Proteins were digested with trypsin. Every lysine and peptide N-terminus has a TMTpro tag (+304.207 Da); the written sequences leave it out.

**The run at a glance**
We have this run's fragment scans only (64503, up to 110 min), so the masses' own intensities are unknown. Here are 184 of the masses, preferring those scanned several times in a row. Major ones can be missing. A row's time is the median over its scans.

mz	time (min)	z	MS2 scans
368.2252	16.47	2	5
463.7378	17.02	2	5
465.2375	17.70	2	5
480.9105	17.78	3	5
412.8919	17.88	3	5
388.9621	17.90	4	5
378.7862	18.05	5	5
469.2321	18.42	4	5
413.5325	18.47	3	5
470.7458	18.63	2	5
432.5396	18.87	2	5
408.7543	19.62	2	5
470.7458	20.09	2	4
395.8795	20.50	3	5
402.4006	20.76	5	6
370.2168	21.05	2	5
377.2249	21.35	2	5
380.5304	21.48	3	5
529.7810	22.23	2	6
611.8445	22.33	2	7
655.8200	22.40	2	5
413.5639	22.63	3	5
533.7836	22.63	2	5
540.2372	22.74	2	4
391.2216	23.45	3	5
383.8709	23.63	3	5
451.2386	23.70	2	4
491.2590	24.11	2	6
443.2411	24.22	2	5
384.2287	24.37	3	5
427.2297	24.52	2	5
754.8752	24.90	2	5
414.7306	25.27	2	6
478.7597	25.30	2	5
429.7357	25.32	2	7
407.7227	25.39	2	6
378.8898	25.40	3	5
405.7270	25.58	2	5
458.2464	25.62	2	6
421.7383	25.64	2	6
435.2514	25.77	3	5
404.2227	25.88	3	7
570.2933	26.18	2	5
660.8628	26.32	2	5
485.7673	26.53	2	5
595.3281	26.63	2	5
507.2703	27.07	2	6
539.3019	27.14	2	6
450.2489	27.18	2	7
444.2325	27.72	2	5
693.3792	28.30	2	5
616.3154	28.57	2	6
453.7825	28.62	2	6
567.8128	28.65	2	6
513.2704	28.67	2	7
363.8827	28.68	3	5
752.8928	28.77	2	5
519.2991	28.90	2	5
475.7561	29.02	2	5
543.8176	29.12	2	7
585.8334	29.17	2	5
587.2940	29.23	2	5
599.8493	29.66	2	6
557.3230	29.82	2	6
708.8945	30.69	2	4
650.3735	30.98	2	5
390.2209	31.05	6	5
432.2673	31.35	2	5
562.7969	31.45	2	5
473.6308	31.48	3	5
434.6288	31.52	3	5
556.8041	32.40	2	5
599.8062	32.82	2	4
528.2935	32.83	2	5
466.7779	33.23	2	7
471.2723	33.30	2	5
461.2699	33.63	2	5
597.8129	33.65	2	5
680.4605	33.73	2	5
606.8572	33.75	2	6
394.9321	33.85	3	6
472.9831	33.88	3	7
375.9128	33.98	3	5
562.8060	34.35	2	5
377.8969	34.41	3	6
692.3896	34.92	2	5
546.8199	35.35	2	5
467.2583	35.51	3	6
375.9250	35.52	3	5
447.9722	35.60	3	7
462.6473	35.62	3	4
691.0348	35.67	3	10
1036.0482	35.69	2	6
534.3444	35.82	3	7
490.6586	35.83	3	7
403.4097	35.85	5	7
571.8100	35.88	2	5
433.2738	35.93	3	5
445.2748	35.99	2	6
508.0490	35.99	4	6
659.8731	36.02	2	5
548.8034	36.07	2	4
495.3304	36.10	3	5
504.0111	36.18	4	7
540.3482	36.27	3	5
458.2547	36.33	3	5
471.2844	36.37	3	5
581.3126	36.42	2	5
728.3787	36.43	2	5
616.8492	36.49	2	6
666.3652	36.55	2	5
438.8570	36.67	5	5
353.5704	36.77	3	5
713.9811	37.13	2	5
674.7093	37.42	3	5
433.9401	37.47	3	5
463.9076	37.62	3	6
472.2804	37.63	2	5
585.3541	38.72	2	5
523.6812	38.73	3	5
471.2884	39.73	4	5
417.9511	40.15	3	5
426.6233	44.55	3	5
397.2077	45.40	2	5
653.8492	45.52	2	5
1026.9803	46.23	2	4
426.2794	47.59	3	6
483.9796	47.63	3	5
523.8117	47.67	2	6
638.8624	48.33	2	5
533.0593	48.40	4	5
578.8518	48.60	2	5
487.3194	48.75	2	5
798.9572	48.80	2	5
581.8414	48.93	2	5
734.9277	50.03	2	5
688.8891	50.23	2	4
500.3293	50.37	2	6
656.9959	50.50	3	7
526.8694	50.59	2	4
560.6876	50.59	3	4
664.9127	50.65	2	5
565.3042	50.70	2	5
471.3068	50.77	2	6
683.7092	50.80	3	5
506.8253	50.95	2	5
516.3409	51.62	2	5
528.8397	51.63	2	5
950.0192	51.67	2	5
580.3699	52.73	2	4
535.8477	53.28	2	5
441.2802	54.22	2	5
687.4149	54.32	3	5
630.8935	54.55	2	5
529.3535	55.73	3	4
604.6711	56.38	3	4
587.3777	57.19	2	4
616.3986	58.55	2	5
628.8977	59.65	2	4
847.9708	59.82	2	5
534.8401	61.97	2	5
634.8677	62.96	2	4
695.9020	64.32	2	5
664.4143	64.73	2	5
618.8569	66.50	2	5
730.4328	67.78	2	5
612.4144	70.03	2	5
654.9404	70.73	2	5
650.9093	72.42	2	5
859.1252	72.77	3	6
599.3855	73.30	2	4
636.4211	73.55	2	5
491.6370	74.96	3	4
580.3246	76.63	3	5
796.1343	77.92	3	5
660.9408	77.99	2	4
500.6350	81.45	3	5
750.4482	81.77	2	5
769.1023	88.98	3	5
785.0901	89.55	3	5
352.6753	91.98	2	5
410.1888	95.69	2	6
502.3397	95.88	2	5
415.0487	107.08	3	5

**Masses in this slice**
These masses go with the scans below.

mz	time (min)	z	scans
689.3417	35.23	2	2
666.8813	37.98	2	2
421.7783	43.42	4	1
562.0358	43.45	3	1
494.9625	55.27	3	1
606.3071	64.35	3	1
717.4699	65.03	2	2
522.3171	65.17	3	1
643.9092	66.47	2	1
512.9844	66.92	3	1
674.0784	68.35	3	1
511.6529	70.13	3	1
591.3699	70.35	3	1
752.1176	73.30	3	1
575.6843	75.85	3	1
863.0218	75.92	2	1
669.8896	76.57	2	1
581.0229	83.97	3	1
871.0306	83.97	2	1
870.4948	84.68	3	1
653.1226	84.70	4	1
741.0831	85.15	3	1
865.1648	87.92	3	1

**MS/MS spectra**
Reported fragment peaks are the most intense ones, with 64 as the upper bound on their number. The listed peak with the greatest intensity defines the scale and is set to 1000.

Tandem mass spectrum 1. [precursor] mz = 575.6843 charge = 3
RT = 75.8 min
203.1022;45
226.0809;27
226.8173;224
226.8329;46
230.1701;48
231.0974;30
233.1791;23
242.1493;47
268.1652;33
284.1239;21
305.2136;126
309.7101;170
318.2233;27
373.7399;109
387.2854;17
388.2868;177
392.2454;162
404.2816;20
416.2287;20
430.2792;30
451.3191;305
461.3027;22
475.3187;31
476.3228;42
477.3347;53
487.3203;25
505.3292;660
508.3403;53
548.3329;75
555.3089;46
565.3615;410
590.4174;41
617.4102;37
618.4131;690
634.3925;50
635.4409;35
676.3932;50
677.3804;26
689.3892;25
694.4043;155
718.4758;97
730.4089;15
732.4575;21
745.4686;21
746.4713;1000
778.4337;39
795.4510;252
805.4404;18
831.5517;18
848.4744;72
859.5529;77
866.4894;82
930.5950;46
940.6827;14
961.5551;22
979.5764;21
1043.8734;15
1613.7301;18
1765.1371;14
Matched peaks: 451.3191 -> y1 +K, 565.3615 -> y2 +N, 694.4043 -> y3 +E, 795.4510 -> y4 +T, 866.4894 -> y5 +A, 979.5764 -> y6 +I, 392.2454 -> b1 +S, 505.3292 -> b2 +L, 618.4131 -> b3 +L, 746.4713 -> b4 +Q, 859.5529 -> b5 +I, 930.5950 -> b6 +A, 548.3329 -> y2-NH3, 676.3932 -> y3-H2O, 677.3804 -> y3-NH3, 848.4744 -> y5-H2O, 961.5551 -> y6-H2O, 487.3203 -> b2-H2O, 477.3347 -> a2, 590.4174 -> a3, 718.4758 -> a4, 203.1022 -> internal-TE-CO, 231.0974 -> internal-TE, 242.1493 -> internal-LQ, 305.2136 -> intact tag
Assignment: SLLQIATENK (secure, 99%)

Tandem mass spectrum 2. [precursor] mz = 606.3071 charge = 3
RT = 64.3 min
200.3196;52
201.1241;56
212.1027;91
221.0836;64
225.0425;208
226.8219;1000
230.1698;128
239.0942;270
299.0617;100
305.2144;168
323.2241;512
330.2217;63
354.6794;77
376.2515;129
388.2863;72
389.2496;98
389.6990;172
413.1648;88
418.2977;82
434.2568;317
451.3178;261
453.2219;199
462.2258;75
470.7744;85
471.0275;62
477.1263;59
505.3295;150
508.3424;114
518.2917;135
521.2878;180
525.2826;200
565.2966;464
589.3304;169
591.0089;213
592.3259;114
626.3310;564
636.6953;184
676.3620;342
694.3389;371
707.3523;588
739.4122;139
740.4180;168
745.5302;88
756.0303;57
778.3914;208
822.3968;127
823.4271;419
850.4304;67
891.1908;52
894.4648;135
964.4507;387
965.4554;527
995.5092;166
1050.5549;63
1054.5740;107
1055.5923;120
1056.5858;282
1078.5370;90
Matched peaks: 389.2496 -> y3 +LTR, 518.2917 -> y4 +E, 589.3304 -> y5 +A, 676.3620 -> y6 +S, 823.4271 -> y7 +F, 894.4648 -> y8 +A, 995.5092 -> y9 +T, 434.2568 -> b1 +E, 565.2966 -> b2 +M, 694.3389 -> b3 +E, 822.3968 -> b4 +Q, 305.2144 -> intact tag
Assignment: EMEQTAFSAELTR (secure, 99%)

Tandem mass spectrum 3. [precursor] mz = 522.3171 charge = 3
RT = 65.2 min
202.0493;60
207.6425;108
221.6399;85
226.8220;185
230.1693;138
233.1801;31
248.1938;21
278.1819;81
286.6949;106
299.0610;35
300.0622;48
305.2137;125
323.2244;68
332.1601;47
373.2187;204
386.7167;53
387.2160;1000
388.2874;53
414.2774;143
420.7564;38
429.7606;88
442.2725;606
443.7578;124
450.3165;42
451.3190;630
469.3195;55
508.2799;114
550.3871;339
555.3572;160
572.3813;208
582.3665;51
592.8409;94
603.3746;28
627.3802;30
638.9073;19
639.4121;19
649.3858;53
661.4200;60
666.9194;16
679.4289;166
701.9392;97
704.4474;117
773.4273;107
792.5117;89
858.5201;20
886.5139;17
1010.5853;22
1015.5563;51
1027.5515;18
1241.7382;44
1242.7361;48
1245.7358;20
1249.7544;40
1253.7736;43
Matched peaks: 451.3190 -> y1 +K, 550.3871 -> y2 +V, 679.4289 -> y3 +E, 792.5117 -> y4 +L, 1010.5853 -> y5 +W[Dioxidation], 442.2725 -> b1 +H, 221.6399 -> b1++, 555.3572 -> b2 +L, 278.1819 -> b2++, 773.4273 -> b3 +W[Dioxidation], 387.2160 -> b3++, 886.5139 -> b4 +L, 443.7578 -> b4++, 1015.5563 -> b5 +E, 508.2799 -> b5++, 661.4200 -> y3-H2O, 414.2774 -> a1, 858.5201 -> a4, 332.1601 -> internal-LW[Dioxidation], 305.2137 -> intact tag
Assignment: HLW[Dioxidation]LEVK (probable, 90%)

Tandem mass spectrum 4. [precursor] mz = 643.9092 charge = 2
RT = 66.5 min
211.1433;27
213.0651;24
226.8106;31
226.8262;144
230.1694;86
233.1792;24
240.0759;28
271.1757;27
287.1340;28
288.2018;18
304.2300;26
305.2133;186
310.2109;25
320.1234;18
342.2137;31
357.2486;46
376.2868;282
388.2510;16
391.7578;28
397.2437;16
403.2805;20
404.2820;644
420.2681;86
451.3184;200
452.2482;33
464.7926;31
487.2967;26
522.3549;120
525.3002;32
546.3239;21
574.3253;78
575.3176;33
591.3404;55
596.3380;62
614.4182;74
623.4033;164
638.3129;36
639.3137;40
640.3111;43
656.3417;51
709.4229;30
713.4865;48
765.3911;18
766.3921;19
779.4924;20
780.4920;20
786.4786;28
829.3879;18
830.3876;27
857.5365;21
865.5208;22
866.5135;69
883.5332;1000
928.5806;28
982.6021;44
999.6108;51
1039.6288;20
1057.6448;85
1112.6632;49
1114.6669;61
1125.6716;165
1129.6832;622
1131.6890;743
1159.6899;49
Matched peaks: 288.2018 -> y2 +IR, 487.2967 -> y5 +GAA, 574.3253 -> y6 +S, 786.4786 -> y8 +LV, 883.5332 -> y9 +P, 404.2820 -> b1 +V, 614.4182 -> b3 +PL, 713.4865 -> b4 +V, 857.5365 -> b6 +SG, 928.5806 -> b7 +A, 999.6108 -> b8 +A, 271.1757 -> y2-NH3, 342.2137 -> y3-NH3, 865.5208 -> y9-H2O, 866.5135 -> y9-NH3, 376.2868 -> a1, 287.1340 -> internal-SGAA, 310.2109 -> internal-PLV, 397.2437 -> internal-PLVS, 525.3002 -> internal-PLVSGA, 305.2133 -> intact tag
Assignment: VPLVSGAAIR (secure, 99%)

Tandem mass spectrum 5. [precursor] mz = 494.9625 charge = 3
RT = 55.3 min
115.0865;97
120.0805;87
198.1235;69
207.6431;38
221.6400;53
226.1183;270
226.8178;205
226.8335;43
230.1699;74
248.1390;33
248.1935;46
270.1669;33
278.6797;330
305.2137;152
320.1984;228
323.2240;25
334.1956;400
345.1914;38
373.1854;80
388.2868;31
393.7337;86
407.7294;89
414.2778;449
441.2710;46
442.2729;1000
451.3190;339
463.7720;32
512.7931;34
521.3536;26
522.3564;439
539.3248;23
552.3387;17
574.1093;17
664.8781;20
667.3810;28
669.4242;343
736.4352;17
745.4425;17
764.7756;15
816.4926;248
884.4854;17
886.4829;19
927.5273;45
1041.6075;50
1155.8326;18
Matched peaks: 451.3190 -> y1 +K, 522.3564 -> y2 +A, 669.4242 -> y3 +F, 816.4926 -> y4 +F, 1041.6075 -> y6 +PQ, 442.2729 -> b1 +H, 221.6400 -> b1++, 539.3248 -> b2 +P, 270.1669 -> b2++, 667.3810 -> b3 +Q, 334.1956 -> b3++, 407.7294 -> b4++ +F, 927.5273 -> y5-NH3, 512.7931 -> y6-NH3++, 414.2778 -> a1, 198.1235 -> internal-PQ-CO, 226.1183 -> internal-PQ, 373.1854 -> internal-PQF, 120.0805 -> imm(F), 305.2137 -> intact tag
Assignment: HPQFFAK (secure, 99%)

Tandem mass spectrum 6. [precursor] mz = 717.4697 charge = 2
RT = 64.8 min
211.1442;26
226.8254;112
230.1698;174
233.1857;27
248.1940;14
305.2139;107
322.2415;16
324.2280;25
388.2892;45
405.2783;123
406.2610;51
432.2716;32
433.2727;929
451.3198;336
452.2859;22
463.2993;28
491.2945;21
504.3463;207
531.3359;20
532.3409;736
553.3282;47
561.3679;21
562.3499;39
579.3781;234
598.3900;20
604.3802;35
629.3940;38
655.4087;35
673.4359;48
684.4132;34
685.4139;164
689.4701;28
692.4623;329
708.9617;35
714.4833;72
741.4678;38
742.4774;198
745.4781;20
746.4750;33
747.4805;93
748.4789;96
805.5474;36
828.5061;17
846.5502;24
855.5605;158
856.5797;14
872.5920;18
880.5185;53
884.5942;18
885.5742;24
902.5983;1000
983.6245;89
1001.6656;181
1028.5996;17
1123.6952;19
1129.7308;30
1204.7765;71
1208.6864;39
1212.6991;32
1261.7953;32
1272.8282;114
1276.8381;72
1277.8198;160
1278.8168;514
Matched peaks: 451.3198 -> y1 +K, 579.3781 -> y2 +Q, 692.4623 -> y3 +L, 805.5474 -> y4 +I, 902.5983 -> y5 +P, 1001.6656 -> y6 +V, 433.2727 -> b1 +Q, 532.3409 -> b2 +V, 629.3940 -> b3 +P, 742.4774 -> b4 +I, 855.5605 -> b5 +L, 983.6245 -> b6 +Q, 561.3679 -> y2-H2O, 562.3499 -> y2-NH3, 885.5742 -> y5-NH3, 405.2783 -> a1, 504.3463 -> a2, 714.4833 -> a4, 708.9617 -> precursor-NH3++, 211.1442 -> internal-PI, 324.2280 -> internal-PIL, 452.2859 -> internal-PILQ, 305.2139 -> intact tag
Assignment: QVPILQK (secure, 99%)

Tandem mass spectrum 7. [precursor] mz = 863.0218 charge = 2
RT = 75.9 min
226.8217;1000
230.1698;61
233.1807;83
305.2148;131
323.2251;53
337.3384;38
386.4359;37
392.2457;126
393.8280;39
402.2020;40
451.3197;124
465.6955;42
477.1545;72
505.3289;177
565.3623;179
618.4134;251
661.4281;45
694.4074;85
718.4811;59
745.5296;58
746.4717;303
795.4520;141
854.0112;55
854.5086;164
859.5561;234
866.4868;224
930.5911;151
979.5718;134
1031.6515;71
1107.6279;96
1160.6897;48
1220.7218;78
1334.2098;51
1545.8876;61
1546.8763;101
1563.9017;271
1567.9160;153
Same neutral mass as scan 1, in a different charge state and at about the same time. Recurring here: that scan's b5, b6, y1, y2, y3, y4, y5 and y6.
Matched peaks: 451.3197 -> y1 +K, 565.3623 -> y2 +N, 694.4074 -> y3 +E, 795.4520 -> y4 +T, 866.4868 -> y5 +A, 979.5718 -> y6 +I, 1107.6279 -> y7 +Q, 1220.7218 -> y8 +L, 392.2457 -> b1 +S, 505.3289 -> b2 +L, 618.4134 -> b3 +L, 746.4717 -> b4 +Q, 859.5561 -> b5 +I, 930.5911 -> b6 +A, 1160.6897 -> b8 +TE, 718.4811 -> a4, 854.0112 -> precursor-H2O++, 854.5086 -> precursor-NH3++, 305.2148 -> intact tag
Assignment: SLLQIATENK (secure, 99%)

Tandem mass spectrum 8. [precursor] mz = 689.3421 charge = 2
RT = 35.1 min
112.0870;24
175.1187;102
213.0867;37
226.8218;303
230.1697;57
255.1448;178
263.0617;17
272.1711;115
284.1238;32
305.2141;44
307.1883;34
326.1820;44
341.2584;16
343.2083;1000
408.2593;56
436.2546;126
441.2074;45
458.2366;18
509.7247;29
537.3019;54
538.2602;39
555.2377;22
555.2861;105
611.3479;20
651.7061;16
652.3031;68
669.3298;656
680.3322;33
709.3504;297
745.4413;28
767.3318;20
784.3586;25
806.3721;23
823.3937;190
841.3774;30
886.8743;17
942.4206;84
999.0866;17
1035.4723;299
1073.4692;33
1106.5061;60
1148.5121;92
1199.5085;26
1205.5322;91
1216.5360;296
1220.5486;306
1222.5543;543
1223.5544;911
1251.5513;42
Matched peaks: 175.1187 -> y1 +R, 272.1711 -> y2 +P, 343.2083 -> y3 +A, 458.2366 -> y4 +D, 555.2861 -> y5 +P, 669.3298 -> y6 +N, 784.3586 -> y7 +D, 841.3774 -> y8 +G, 942.4206 -> y9 +T, 436.2546 -> b1 +M, 537.3019 -> b2 +T, 709.3504 -> b4 +GD, 823.3937 -> b5 +N, 1035.4723 -> b7 +PD, 1106.5061 -> b8 +A, 255.1448 -> y2-NH3, 326.1820 -> y3-NH3, 441.2074 -> y4-NH3, 538.2602 -> y5-NH3, 652.3031 -> y6-NH3, 767.3318 -> y7-NH3, 806.3721 -> b5-NH3, 408.2593 -> a1, 680.3322 -> precursor-H2O++, 213.0867 -> internal-PD, 284.1238 -> internal-PDA, 112.0870 -> imm(R-NH3), 305.2141 -> intact tag
Assignment: MTGDNPDAPR (secure, 99%)

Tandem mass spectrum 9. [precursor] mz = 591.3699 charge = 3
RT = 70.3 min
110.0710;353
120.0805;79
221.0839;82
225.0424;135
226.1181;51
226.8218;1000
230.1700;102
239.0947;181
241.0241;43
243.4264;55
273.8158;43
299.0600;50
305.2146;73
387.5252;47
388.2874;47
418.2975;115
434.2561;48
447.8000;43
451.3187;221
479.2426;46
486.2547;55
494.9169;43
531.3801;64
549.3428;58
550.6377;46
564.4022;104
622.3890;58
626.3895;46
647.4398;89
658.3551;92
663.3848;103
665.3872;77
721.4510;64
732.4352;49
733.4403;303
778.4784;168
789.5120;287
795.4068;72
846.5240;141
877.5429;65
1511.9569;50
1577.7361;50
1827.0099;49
Matched peaks: 451.3187 -> y1 +K, 564.4022 -> y2 +L, 789.5120 -> y4 +PQ, 418.2975 -> b1 +L, 531.3801 -> b2 +I, 733.4403 -> b4 +SD, 846.5240 -> b5 +L, 110.0710 -> imm(H), 305.2146 -> intact tag
Assignment: LISDLHPQLK (secure, 99%)

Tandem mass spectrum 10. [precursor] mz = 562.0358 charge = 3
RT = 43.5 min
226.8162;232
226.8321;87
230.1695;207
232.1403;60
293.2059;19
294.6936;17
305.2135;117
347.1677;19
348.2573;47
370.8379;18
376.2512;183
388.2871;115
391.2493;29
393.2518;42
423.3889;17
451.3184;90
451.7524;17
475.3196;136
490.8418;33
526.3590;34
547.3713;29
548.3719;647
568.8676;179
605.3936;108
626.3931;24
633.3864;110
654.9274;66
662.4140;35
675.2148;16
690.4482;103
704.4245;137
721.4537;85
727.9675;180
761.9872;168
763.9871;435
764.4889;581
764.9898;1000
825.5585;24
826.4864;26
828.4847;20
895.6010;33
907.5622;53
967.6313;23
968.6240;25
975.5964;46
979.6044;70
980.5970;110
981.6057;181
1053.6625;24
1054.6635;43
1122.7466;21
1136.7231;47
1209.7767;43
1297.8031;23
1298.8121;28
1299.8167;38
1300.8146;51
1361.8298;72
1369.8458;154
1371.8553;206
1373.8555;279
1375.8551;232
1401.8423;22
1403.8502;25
Matched peaks: 451.3184 -> y1 +K, 548.3719 -> y2 +P, 490.8418 -> y3++ +K, 526.3590 -> y4++ +A, 1122.7466 -> y5 +A, 1209.7767 -> y6 +S, 605.3936 -> y6++, 654.9274 -> y7++ +V, 376.2512 -> b1 +A, 475.3196 -> b2 +V, 633.3864 -> b4 +SA, 704.4245 -> b5 +A, 1136.7231 -> b6 +K, 568.8676 -> b6++, 348.2573 -> a1, 662.4140 -> internal-SAAK, 305.2135 -> intact tag
Assignment: AVSAAKPK (secure, 99%)

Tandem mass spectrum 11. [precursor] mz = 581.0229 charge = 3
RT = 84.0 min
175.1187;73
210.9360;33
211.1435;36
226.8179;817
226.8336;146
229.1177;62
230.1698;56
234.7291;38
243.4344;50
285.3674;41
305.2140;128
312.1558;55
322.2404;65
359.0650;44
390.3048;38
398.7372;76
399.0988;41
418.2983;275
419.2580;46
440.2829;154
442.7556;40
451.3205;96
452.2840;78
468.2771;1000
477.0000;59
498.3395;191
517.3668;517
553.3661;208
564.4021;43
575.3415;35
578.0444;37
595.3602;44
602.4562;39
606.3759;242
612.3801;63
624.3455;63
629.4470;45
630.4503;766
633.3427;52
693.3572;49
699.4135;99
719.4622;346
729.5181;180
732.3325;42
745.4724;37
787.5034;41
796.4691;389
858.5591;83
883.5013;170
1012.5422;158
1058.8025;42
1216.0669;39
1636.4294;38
Matched peaks: 175.1187 -> y1 +R, 498.3395 -> y4 +PLL, 612.3801 -> y5 +N, 699.4135 -> y6 +S, 796.4691 -> y7 +P, 398.7372 -> y7++, 883.5013 -> y8 +S, 1012.5422 -> y9 +E, 418.2983 -> b1 +L, 517.3668 -> b2 +V, 630.4503 -> b3 +L, 729.5181 -> b4 +V, 858.5591 -> b5 +E, 595.3602 -> y5-NH3, 390.3048 -> a1, 602.4562 -> a3, 575.3415 -> precursor-NH3+++, 211.1435 -> internal-PL, 229.1177 -> internal-VE, 305.2140 -> intact tag
Assignment: LVLVESPSNPLLR (secure, 99%)

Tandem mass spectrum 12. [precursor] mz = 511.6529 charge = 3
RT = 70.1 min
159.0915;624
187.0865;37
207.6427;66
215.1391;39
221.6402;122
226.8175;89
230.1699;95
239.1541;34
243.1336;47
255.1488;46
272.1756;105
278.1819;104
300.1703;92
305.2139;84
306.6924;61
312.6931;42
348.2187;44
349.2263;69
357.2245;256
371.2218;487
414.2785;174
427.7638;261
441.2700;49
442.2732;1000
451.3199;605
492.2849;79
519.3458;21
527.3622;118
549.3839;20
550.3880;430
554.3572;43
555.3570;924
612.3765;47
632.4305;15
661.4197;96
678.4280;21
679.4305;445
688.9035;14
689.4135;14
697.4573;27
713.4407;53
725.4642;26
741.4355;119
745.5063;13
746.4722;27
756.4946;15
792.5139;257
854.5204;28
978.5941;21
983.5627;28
Relative to scan 3, the neutral mass is about 31.99 Da lighter. Recurring here: scan 3's b1, b1++, b2, b2++, y1, y2, y3 and y4. Shifted by that mass, divided by the ion's charge: scan 3's b3 to 741.4355, b3++ to 371.2218, b4 to 854.5204, b4++ to 427.7638, b5 to 983.5627.
Matched peaks: 451.3199 -> y1 +K, 550.3880 -> y2 +V, 679.4305 -> y3 +E, 792.5139 -> y4 +L, 978.5941 -> y5 +W, 442.2732 -> b1 +H, 221.6402 -> b1++, 555.3570 -> b2 +L, 278.1819 -> b2++, 741.4355 -> b3 +W, 371.2218 -> b3++, 854.5204 -> b4 +L, 427.7638 -> b4++, 983.5627 -> b5 +E, 492.2849 -> b5++, 661.4197 -> y3-H2O, 414.2785 -> a1, 527.3622 -> a2, 713.4407 -> a3, 215.1391 -> internal-LE-CO, 243.1336 -> internal-LE, 272.1756 -> internal-LW-CO, 300.1703 -> internal-LW, 159.0915 -> imm(W), 305.2139 -> intact tag
Assignment: HLWLEVK (secure, 99%)

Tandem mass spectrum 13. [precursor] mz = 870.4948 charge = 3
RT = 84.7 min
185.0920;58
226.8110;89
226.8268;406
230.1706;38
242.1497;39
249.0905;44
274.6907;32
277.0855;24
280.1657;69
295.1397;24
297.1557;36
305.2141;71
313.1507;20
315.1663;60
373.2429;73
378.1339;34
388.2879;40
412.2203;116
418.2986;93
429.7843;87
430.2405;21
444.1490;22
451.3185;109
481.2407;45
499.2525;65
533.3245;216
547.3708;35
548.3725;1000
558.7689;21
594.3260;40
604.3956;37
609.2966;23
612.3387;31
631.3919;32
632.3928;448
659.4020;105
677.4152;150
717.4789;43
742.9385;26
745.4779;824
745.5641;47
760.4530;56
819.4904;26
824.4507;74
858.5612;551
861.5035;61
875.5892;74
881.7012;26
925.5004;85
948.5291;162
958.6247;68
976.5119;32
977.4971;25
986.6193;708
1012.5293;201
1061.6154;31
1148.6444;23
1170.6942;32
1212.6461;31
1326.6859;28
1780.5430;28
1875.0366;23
Matched peaks: 451.3185 -> y1 +K, 548.3725 -> y2 +P, 274.6907 -> y2++, 677.4152 -> y3 +E, 824.4507 -> y4 +M[Oxidation], 925.5004 -> y5 +T, 1012.5293 -> y6 +S, 1212.6461 -> y8 +SL, 1326.6859 -> y9 +N, 418.2986 -> b1 +I, 533.3245 -> b2 +D, 632.3928 -> b3 +V, 745.4779 -> b4 +I, 858.5612 -> b5 +I, 986.6193 -> b6 +Q, 1170.6942 -> b8 +PS, 659.4020 -> y3-H2O, 760.4530 -> y4-CH4SO, 861.5035 -> y5-CH4SO, 948.5291 -> y6-CH4SO, 1061.6154 -> y7-CH4SO, 1148.6444 -> y8-CH4SO, 604.3956 -> a3, 717.4789 -> a4, 958.6247 -> a6, 185.0920 -> internal-PS, 242.1497 -> internal-IQ, 249.0905 -> internal-TM[Oxidation], 277.0855 -> internal-M[Oxidation]E, 295.1397 -> internal-QPS-H2O, 297.1557 -> internal-SLN-H2O, 313.1507 -> internal-QPS, 315.1663 -> internal-SLN, 378.1339 -> internal-TM[Oxidation]E, 412.2203 -> internal-PSLN, 499.2525 -> internal-PSLNS, 612.3387 -> internal-PSLNSL, 305.2141 -> intact tag
Assignment: IDVIIQPSLNSLSTM[Oxidation]EPK (secure, 99%)

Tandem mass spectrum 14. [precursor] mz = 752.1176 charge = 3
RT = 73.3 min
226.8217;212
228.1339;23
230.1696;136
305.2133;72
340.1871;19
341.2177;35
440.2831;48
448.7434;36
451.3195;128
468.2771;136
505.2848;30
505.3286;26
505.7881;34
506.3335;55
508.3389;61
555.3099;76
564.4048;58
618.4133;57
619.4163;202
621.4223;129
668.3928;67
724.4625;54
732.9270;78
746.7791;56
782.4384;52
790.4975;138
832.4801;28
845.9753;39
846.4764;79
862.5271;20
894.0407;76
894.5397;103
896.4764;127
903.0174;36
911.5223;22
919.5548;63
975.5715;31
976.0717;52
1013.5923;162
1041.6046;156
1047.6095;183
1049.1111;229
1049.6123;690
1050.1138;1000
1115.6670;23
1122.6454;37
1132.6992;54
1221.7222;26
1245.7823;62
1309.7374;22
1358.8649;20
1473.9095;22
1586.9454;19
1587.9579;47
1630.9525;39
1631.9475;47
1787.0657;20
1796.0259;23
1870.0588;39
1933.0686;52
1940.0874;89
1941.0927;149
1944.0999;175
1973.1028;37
Matched peaks: 451.3195 -> y1 +K, 564.4048 -> y2 +I, 790.4975 -> y4 +PE, 1132.6992 -> y7 +VSR, 1245.7823 -> y8 +I, 1358.8649 -> y9 +I, 1586.9454 -> y11 +NN, 1787.0657 -> y13 +SI, 894.0407 -> y13++, 468.2771 -> b1 +Y, 555.3099 -> b2 +S, 668.3928 -> b3 +I, 782.4384 -> b4 +N, 896.4764 -> b5 +N, 1122.6454 -> b7 +II, 1221.7222 -> b8 +V, 732.9270 -> b10++ +SR, 845.9753 -> b12++ +PE, 1115.6670 -> y7-NH3, 440.2831 -> a1, 340.1871 -> internal-PEI, 341.2177 -> internal-NII, 305.2133 -> intact tag, 846.4764 -> b12++ M+1, 894.5397 -> y13++ M+1
Assignment: YSINNIIVSRPEIK (secure, 99%)

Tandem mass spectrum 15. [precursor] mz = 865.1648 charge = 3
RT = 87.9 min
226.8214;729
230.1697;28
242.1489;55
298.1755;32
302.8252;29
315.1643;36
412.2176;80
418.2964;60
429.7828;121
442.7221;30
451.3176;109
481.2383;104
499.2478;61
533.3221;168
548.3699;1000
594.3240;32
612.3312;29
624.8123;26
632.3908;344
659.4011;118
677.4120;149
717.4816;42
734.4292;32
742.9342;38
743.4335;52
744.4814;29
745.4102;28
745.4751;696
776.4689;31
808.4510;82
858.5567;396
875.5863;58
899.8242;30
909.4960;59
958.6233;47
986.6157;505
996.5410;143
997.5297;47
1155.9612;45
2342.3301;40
Relative to scan 13, the neutral mass is about 15.99 Da lighter. The peaks in common include that scan's b2, b3, b4, b5, b6, y1, y2 and y3. Shifted by that mass: scan 13's y4 to 808.4510, y5 to 909.4960.
Matched peaks: 451.3176 -> y1 +K, 548.3699 -> y2 +P, 677.4120 -> y3 +E, 808.4510 -> y4 +M, 909.4960 -> y5 +T, 418.2964 -> b1 +I, 533.3221 -> b2 +D, 632.3908 -> b3 +V, 745.4751 -> b4 +I, 858.5567 -> b5 +I, 986.6157 -> b6 +Q, 659.4011 -> y3-H2O, 717.4816 -> a4, 958.6233 -> a6, 242.1489 -> internal-IQ, 298.1755 -> internal-PSL, 315.1643 -> internal-SLN, 412.2176 -> internal-PSLN, 499.2478 -> internal-PSLNS, 612.3312 -> internal-PSLNSL
Assignment: IDVIIQPSLNSLSTMEPK (secure, 99%)

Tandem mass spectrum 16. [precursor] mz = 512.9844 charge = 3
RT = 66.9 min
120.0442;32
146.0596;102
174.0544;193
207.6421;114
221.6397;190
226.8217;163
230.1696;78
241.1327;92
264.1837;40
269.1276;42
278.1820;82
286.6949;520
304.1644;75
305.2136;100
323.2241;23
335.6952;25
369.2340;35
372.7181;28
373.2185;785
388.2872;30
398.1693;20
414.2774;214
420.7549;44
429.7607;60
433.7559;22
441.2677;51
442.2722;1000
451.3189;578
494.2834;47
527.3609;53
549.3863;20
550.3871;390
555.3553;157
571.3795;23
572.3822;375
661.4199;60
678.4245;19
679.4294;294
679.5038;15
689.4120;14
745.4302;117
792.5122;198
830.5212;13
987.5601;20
Relative to scan 12, the neutral mass is about 3.99 Da heavier. Recurring here: scan 12's b1, b1++, b2, b2++, y1, y2, y3 and y4. Shifted by that mass, divided by the ion's charge: scan 12's b3 to 745.4302, b3++ to 373.2185, b4++ to 429.7607, b5 to 987.5601, b5++ to 494.2834.
Matched peaks: 451.3189 -> y1 +K, 550.3871 -> y2 +V, 679.4294 -> y3 +E, 792.5122 -> y4 +L, 442.2722 -> b1 +H, 221.6397 -> b1++, 555.3553 -> b2 +L, 278.1820 -> b2++, 745.4302 -> b3 +W[Trp->Kynurenin], 373.2185 -> b3++, 429.7607 -> b4++ +L, 987.5601 -> b5 +E, 494.2834 -> b5++, 661.4199 -> y3-H2O, 420.7549 -> b4-H2O++, 414.2774 -> a1, 527.3609 -> a2, 304.1644 -> internal-LW[Trp->Kynurenin], 305.2136 -> intact tag
Assignment: HLW[Trp->Kynurenin]LEVK (probable, 90%)

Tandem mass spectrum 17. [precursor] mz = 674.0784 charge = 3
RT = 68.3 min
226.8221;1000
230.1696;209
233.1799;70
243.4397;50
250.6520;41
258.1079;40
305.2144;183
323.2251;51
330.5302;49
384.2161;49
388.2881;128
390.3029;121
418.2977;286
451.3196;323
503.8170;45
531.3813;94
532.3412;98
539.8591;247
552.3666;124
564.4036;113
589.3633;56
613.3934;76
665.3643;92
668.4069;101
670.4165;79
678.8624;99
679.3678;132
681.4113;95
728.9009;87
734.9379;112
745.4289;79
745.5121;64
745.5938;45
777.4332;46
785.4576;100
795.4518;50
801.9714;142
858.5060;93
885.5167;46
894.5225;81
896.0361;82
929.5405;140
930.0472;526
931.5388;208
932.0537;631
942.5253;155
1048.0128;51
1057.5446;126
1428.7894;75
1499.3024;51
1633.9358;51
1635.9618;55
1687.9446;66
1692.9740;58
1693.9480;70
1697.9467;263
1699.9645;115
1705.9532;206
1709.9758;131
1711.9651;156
Matched peaks: 451.3196 -> y1 +K, 552.3666 -> y2 +T, 681.4113 -> y3 +E, 795.4518 -> y4 +N, 942.5253 -> y5 +F, 1057.5446 -> y6 +D, 745.4289 -> y7++ +K, 801.9714 -> y8++ +L, 418.2977 -> b1 +I, 531.3813 -> b2 +L, 539.8591 -> b4++ +KD, 613.3934 -> b5++ +F, 670.4165 -> b6++ +N, 734.9379 -> b7++ +E, 785.4576 -> b8++ +T, 390.3029 -> a1, 668.4069 -> precursor-NH3+++, 305.2144 -> intact tag
Assignment: ILKDFNETK (secure, 99%)

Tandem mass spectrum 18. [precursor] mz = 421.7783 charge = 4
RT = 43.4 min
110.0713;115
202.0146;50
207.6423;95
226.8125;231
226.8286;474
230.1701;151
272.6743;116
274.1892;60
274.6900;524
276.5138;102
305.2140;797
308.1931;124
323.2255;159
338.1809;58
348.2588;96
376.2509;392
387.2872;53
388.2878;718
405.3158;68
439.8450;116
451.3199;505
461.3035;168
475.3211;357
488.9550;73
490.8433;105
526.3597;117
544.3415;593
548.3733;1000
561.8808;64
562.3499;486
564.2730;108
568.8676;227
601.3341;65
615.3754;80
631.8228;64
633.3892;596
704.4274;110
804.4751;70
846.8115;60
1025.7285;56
Same neutral mass as scan 10, in a different charge state and at about the same time. The peaks in common include scan 10's b2, b4, b5, b6++, y1, y2, y3++ and y4++.
Matched peaks: 451.3199 -> y1 +K, 548.3733 -> y2 +P, 274.6900 -> y2++, 490.8433 -> y3++ +K, 526.3597 -> y4++ +A, 561.8808 -> y5++ +A, 376.2509 -> b1 +A, 475.3211 -> b2 +V, 562.3499 -> b3 +S, 633.3892 -> b4 +A, 704.4274 -> b5 +A, 568.8676 -> b6++ +K, 544.3415 -> b3-H2O, 615.3754 -> b4-H2O, 348.2588 -> a1, 305.2140 -> intact tag
Assignment: AVSAAKPK (secure, 99%)

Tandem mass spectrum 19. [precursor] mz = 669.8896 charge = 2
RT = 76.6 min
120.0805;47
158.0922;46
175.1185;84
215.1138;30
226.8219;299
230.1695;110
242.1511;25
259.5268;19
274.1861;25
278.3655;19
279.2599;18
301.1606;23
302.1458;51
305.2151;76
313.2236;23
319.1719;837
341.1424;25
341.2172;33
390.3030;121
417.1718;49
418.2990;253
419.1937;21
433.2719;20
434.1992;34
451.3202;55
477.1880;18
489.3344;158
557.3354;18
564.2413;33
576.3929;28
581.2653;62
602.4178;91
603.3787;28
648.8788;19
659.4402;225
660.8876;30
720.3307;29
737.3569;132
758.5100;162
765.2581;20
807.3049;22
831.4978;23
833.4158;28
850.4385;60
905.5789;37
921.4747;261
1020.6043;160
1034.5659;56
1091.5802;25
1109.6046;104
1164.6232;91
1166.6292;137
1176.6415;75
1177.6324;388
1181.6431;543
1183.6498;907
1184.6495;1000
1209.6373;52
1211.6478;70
Matched peaks: 175.1185 -> y1 +R, 319.1719 -> y3 +SG, 434.1992 -> y4 +D, 581.2653 -> y5 +F, 737.3569 -> y7 +GV, 850.4385 -> y8 +L, 921.4747 -> y9 +A, 418.2990 -> b1 +I, 489.3344 -> b2 +A, 602.4178 -> b3 +L, 659.4402 -> b4 +G, 758.5100 -> b5 +V, 905.5789 -> b6 +F, 1020.6043 -> b7 +D, 158.0922 -> y1-NH3, 215.1138 -> y2-NH3, 301.1606 -> y3-H2O, 302.1458 -> y3-NH3, 417.1718 -> y4-NH3, 564.2413 -> y5-NH3, 720.3307 -> y7-NH3, 833.4158 -> y8-NH3, 390.3030 -> a1, 660.8876 -> precursor-H2O++, 242.1511 -> internal-ALG, 341.2172 -> internal-ALGV, 419.1937 -> internal-GVFD, 120.0805 -> imm(F), 305.2151 -> intact tag
Assignment: IALGVFDSGR (secure, 99%)

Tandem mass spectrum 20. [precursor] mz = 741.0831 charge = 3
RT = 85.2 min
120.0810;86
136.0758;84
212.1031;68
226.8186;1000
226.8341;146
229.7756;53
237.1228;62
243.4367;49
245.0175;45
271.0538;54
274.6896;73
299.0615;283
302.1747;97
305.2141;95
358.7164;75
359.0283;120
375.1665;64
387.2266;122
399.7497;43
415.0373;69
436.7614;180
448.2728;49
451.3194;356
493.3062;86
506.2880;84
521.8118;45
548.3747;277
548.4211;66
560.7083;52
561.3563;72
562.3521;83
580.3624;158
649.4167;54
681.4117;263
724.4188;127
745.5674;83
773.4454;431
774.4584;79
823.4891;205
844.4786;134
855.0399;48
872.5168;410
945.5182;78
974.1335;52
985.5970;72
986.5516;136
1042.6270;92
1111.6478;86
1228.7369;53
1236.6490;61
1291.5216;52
Matched peaks: 451.3194 -> y1 +K, 580.3624 -> y2 +E, 681.4117 -> y3 +T, 844.4786 -> y4 +Y, 945.5182 -> y5 +T, 1236.6490 -> y8 +GSF, 506.2880 -> b2 +NS, 773.4454 -> b5 +PLG, 872.5168 -> b6 +V, 985.5970 -> b7 +I, 1042.6270 -> b8 +G, 562.3521 -> y2-H2O, 1111.6478 -> b9-H2O, 120.0810 -> imm(F), 136.0758 -> imm(Y), 305.2141 -> intact tag
Assignment: NSPLGVIGSFTYTEK (secure, 99%)

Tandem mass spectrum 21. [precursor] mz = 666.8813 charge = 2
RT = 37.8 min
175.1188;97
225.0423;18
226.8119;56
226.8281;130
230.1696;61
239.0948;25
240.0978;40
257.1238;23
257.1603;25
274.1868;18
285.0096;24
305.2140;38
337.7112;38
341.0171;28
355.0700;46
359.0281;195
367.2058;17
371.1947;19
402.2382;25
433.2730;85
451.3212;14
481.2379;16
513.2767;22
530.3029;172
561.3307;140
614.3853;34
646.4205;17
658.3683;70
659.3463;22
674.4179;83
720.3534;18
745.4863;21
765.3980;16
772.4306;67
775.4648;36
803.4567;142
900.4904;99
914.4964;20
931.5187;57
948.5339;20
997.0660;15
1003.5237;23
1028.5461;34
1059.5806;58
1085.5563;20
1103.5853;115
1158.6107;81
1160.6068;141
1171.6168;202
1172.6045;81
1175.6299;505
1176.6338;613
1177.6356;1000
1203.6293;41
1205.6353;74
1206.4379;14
Matched peaks: 175.1188 -> y1 +R, 274.1868 -> y2 +V, 530.3029 -> y4 +QQ, 659.3463 -> y5 +E, 772.4306 -> y6 +L, 900.4904 -> y7 +Q, 433.2730 -> b1 +Q, 561.3307 -> b2 +Q, 674.4179 -> b3 +L, 803.4567 -> b4 +E, 931.5187 -> b5 +Q, 1059.5806 -> b6 +Q, 257.1603 -> y2-NH3, 513.2767 -> y4-NH3, 914.4964 -> b5-NH3, 646.4205 -> a3, 775.4648 -> a4, 658.3683 -> precursor-NH3++, 371.1947 -> internal-QLE, 305.2140 -> intact tag
Assignment: QQLEQQVR (secure, 99%)

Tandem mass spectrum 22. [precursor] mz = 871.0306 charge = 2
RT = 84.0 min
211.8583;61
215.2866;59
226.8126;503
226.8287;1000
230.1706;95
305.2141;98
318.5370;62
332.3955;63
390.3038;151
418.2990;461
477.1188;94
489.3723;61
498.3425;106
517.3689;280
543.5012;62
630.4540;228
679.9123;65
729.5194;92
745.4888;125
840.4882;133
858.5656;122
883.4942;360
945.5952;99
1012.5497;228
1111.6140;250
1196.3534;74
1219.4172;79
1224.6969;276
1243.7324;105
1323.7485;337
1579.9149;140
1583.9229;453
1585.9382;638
The same neutral mass as scan 11, at another charge and at about the same time. Recurring here: that scan's b1, b2, b3, b4, b5, y4, y8 and y9.
Matched peaks: 498.3425 -> y4, 883.4942 -> y8, 1012.5497 -> y9 +E, 1111.6140 -> y10 +V, 1224.6969 -> y11 +L, 418.2990 -> b1 +L, 517.3689 -> b2 +V, 630.4540 -> b3 +L, 729.5194 -> b4 +V, 858.5656 -> b5 +E, 945.5952 -> b6 +S, 1243.7324 -> b9 +PSN, 390.3038 -> a1, 489.3723 -> a2, 305.2141 -> intact tag
Assignment: LVLVESPSNPLLR (secure, 99%)

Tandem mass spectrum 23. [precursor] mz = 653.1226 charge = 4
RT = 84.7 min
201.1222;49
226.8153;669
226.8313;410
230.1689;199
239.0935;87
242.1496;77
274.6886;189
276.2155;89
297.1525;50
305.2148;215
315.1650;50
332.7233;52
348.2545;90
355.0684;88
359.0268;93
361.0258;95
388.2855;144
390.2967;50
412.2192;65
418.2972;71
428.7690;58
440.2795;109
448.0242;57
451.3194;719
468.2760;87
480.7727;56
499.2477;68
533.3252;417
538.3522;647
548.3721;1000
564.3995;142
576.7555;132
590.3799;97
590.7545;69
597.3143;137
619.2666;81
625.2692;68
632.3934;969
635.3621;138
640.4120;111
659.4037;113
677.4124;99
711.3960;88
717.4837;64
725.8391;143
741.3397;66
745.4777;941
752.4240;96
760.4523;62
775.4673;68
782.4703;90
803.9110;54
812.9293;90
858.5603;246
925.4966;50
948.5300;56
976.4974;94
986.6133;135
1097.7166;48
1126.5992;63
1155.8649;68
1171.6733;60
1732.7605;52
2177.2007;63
The same neutral mass as scan 13, in a different charge state and at about the same time. Shared peaks include that scan's b4, b5, b6, y1, y2, y2++, y3 and y5.
Matched peaks: 451.3194 -> y1 +K, 548.3721 -> y2 +P, 274.6886 -> y2++, 677.4124 -> y3 +E, 925.4966 -> y5 +TM[Oxidation], 418.2972 -> b1 +I, 533.3252 -> b2 +D, 632.3934 -> b3 +V, 745.4777 -> b4 +I, 858.5603 -> b5 +I, 986.6133 -> b6 +Q, 659.4037 -> y3-H2O, 760.4523 -> y4-CH4SO, 948.5300 -> y6-CH4SO, 803.9110 -> y12-NH3++, 717.4837 -> a4, 201.1222 -> internal-SL, 242.1496 -> internal-IQ, 297.1525 -> internal-SLN-H2O, 315.1650 -> internal-SLN, 412.2192 -> internal-PSLN, 499.2477 -> internal-PSLNS, 305.2148 -> intact tag
Assignment: IDVIIQPSLNSLSTM[Oxidation]EPK (secure, 99%)

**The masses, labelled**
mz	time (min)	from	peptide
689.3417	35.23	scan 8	MTGDNPDAPR
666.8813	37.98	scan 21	QQLEQQVR
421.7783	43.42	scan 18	AVSAAKPK
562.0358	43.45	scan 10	AVSAAKPK
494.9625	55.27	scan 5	HPQFFAK
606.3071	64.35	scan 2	EMEQTAFSAELTR
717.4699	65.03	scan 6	QVPILQK
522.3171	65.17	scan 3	HLW[Dioxidation]LEVK
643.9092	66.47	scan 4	VPLVSGAAIR
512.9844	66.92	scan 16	HLW[Trp->Kynurenin]LEVK
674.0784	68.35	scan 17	ILKDFNETK
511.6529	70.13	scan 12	HLWLEVK
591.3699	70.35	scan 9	LISDLHPQLK
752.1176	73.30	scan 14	YSINNIIVSRPEIK
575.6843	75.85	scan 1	SLLQIATENK
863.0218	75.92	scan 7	SLLQIATENK
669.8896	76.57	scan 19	IALGVFDSGR
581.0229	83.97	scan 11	LVLVESPSNPLLR
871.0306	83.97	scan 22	LVLVESPSNPLLR
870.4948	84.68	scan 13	IDVIIQPSLNSLSTM[Oxidation]EPK
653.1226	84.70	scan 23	IDVIIQPSLNSLSTM[Oxidation]EPK
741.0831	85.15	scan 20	NSPLGVIGSFTYTEK
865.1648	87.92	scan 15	IDVIIQPSLNSLSTMEPK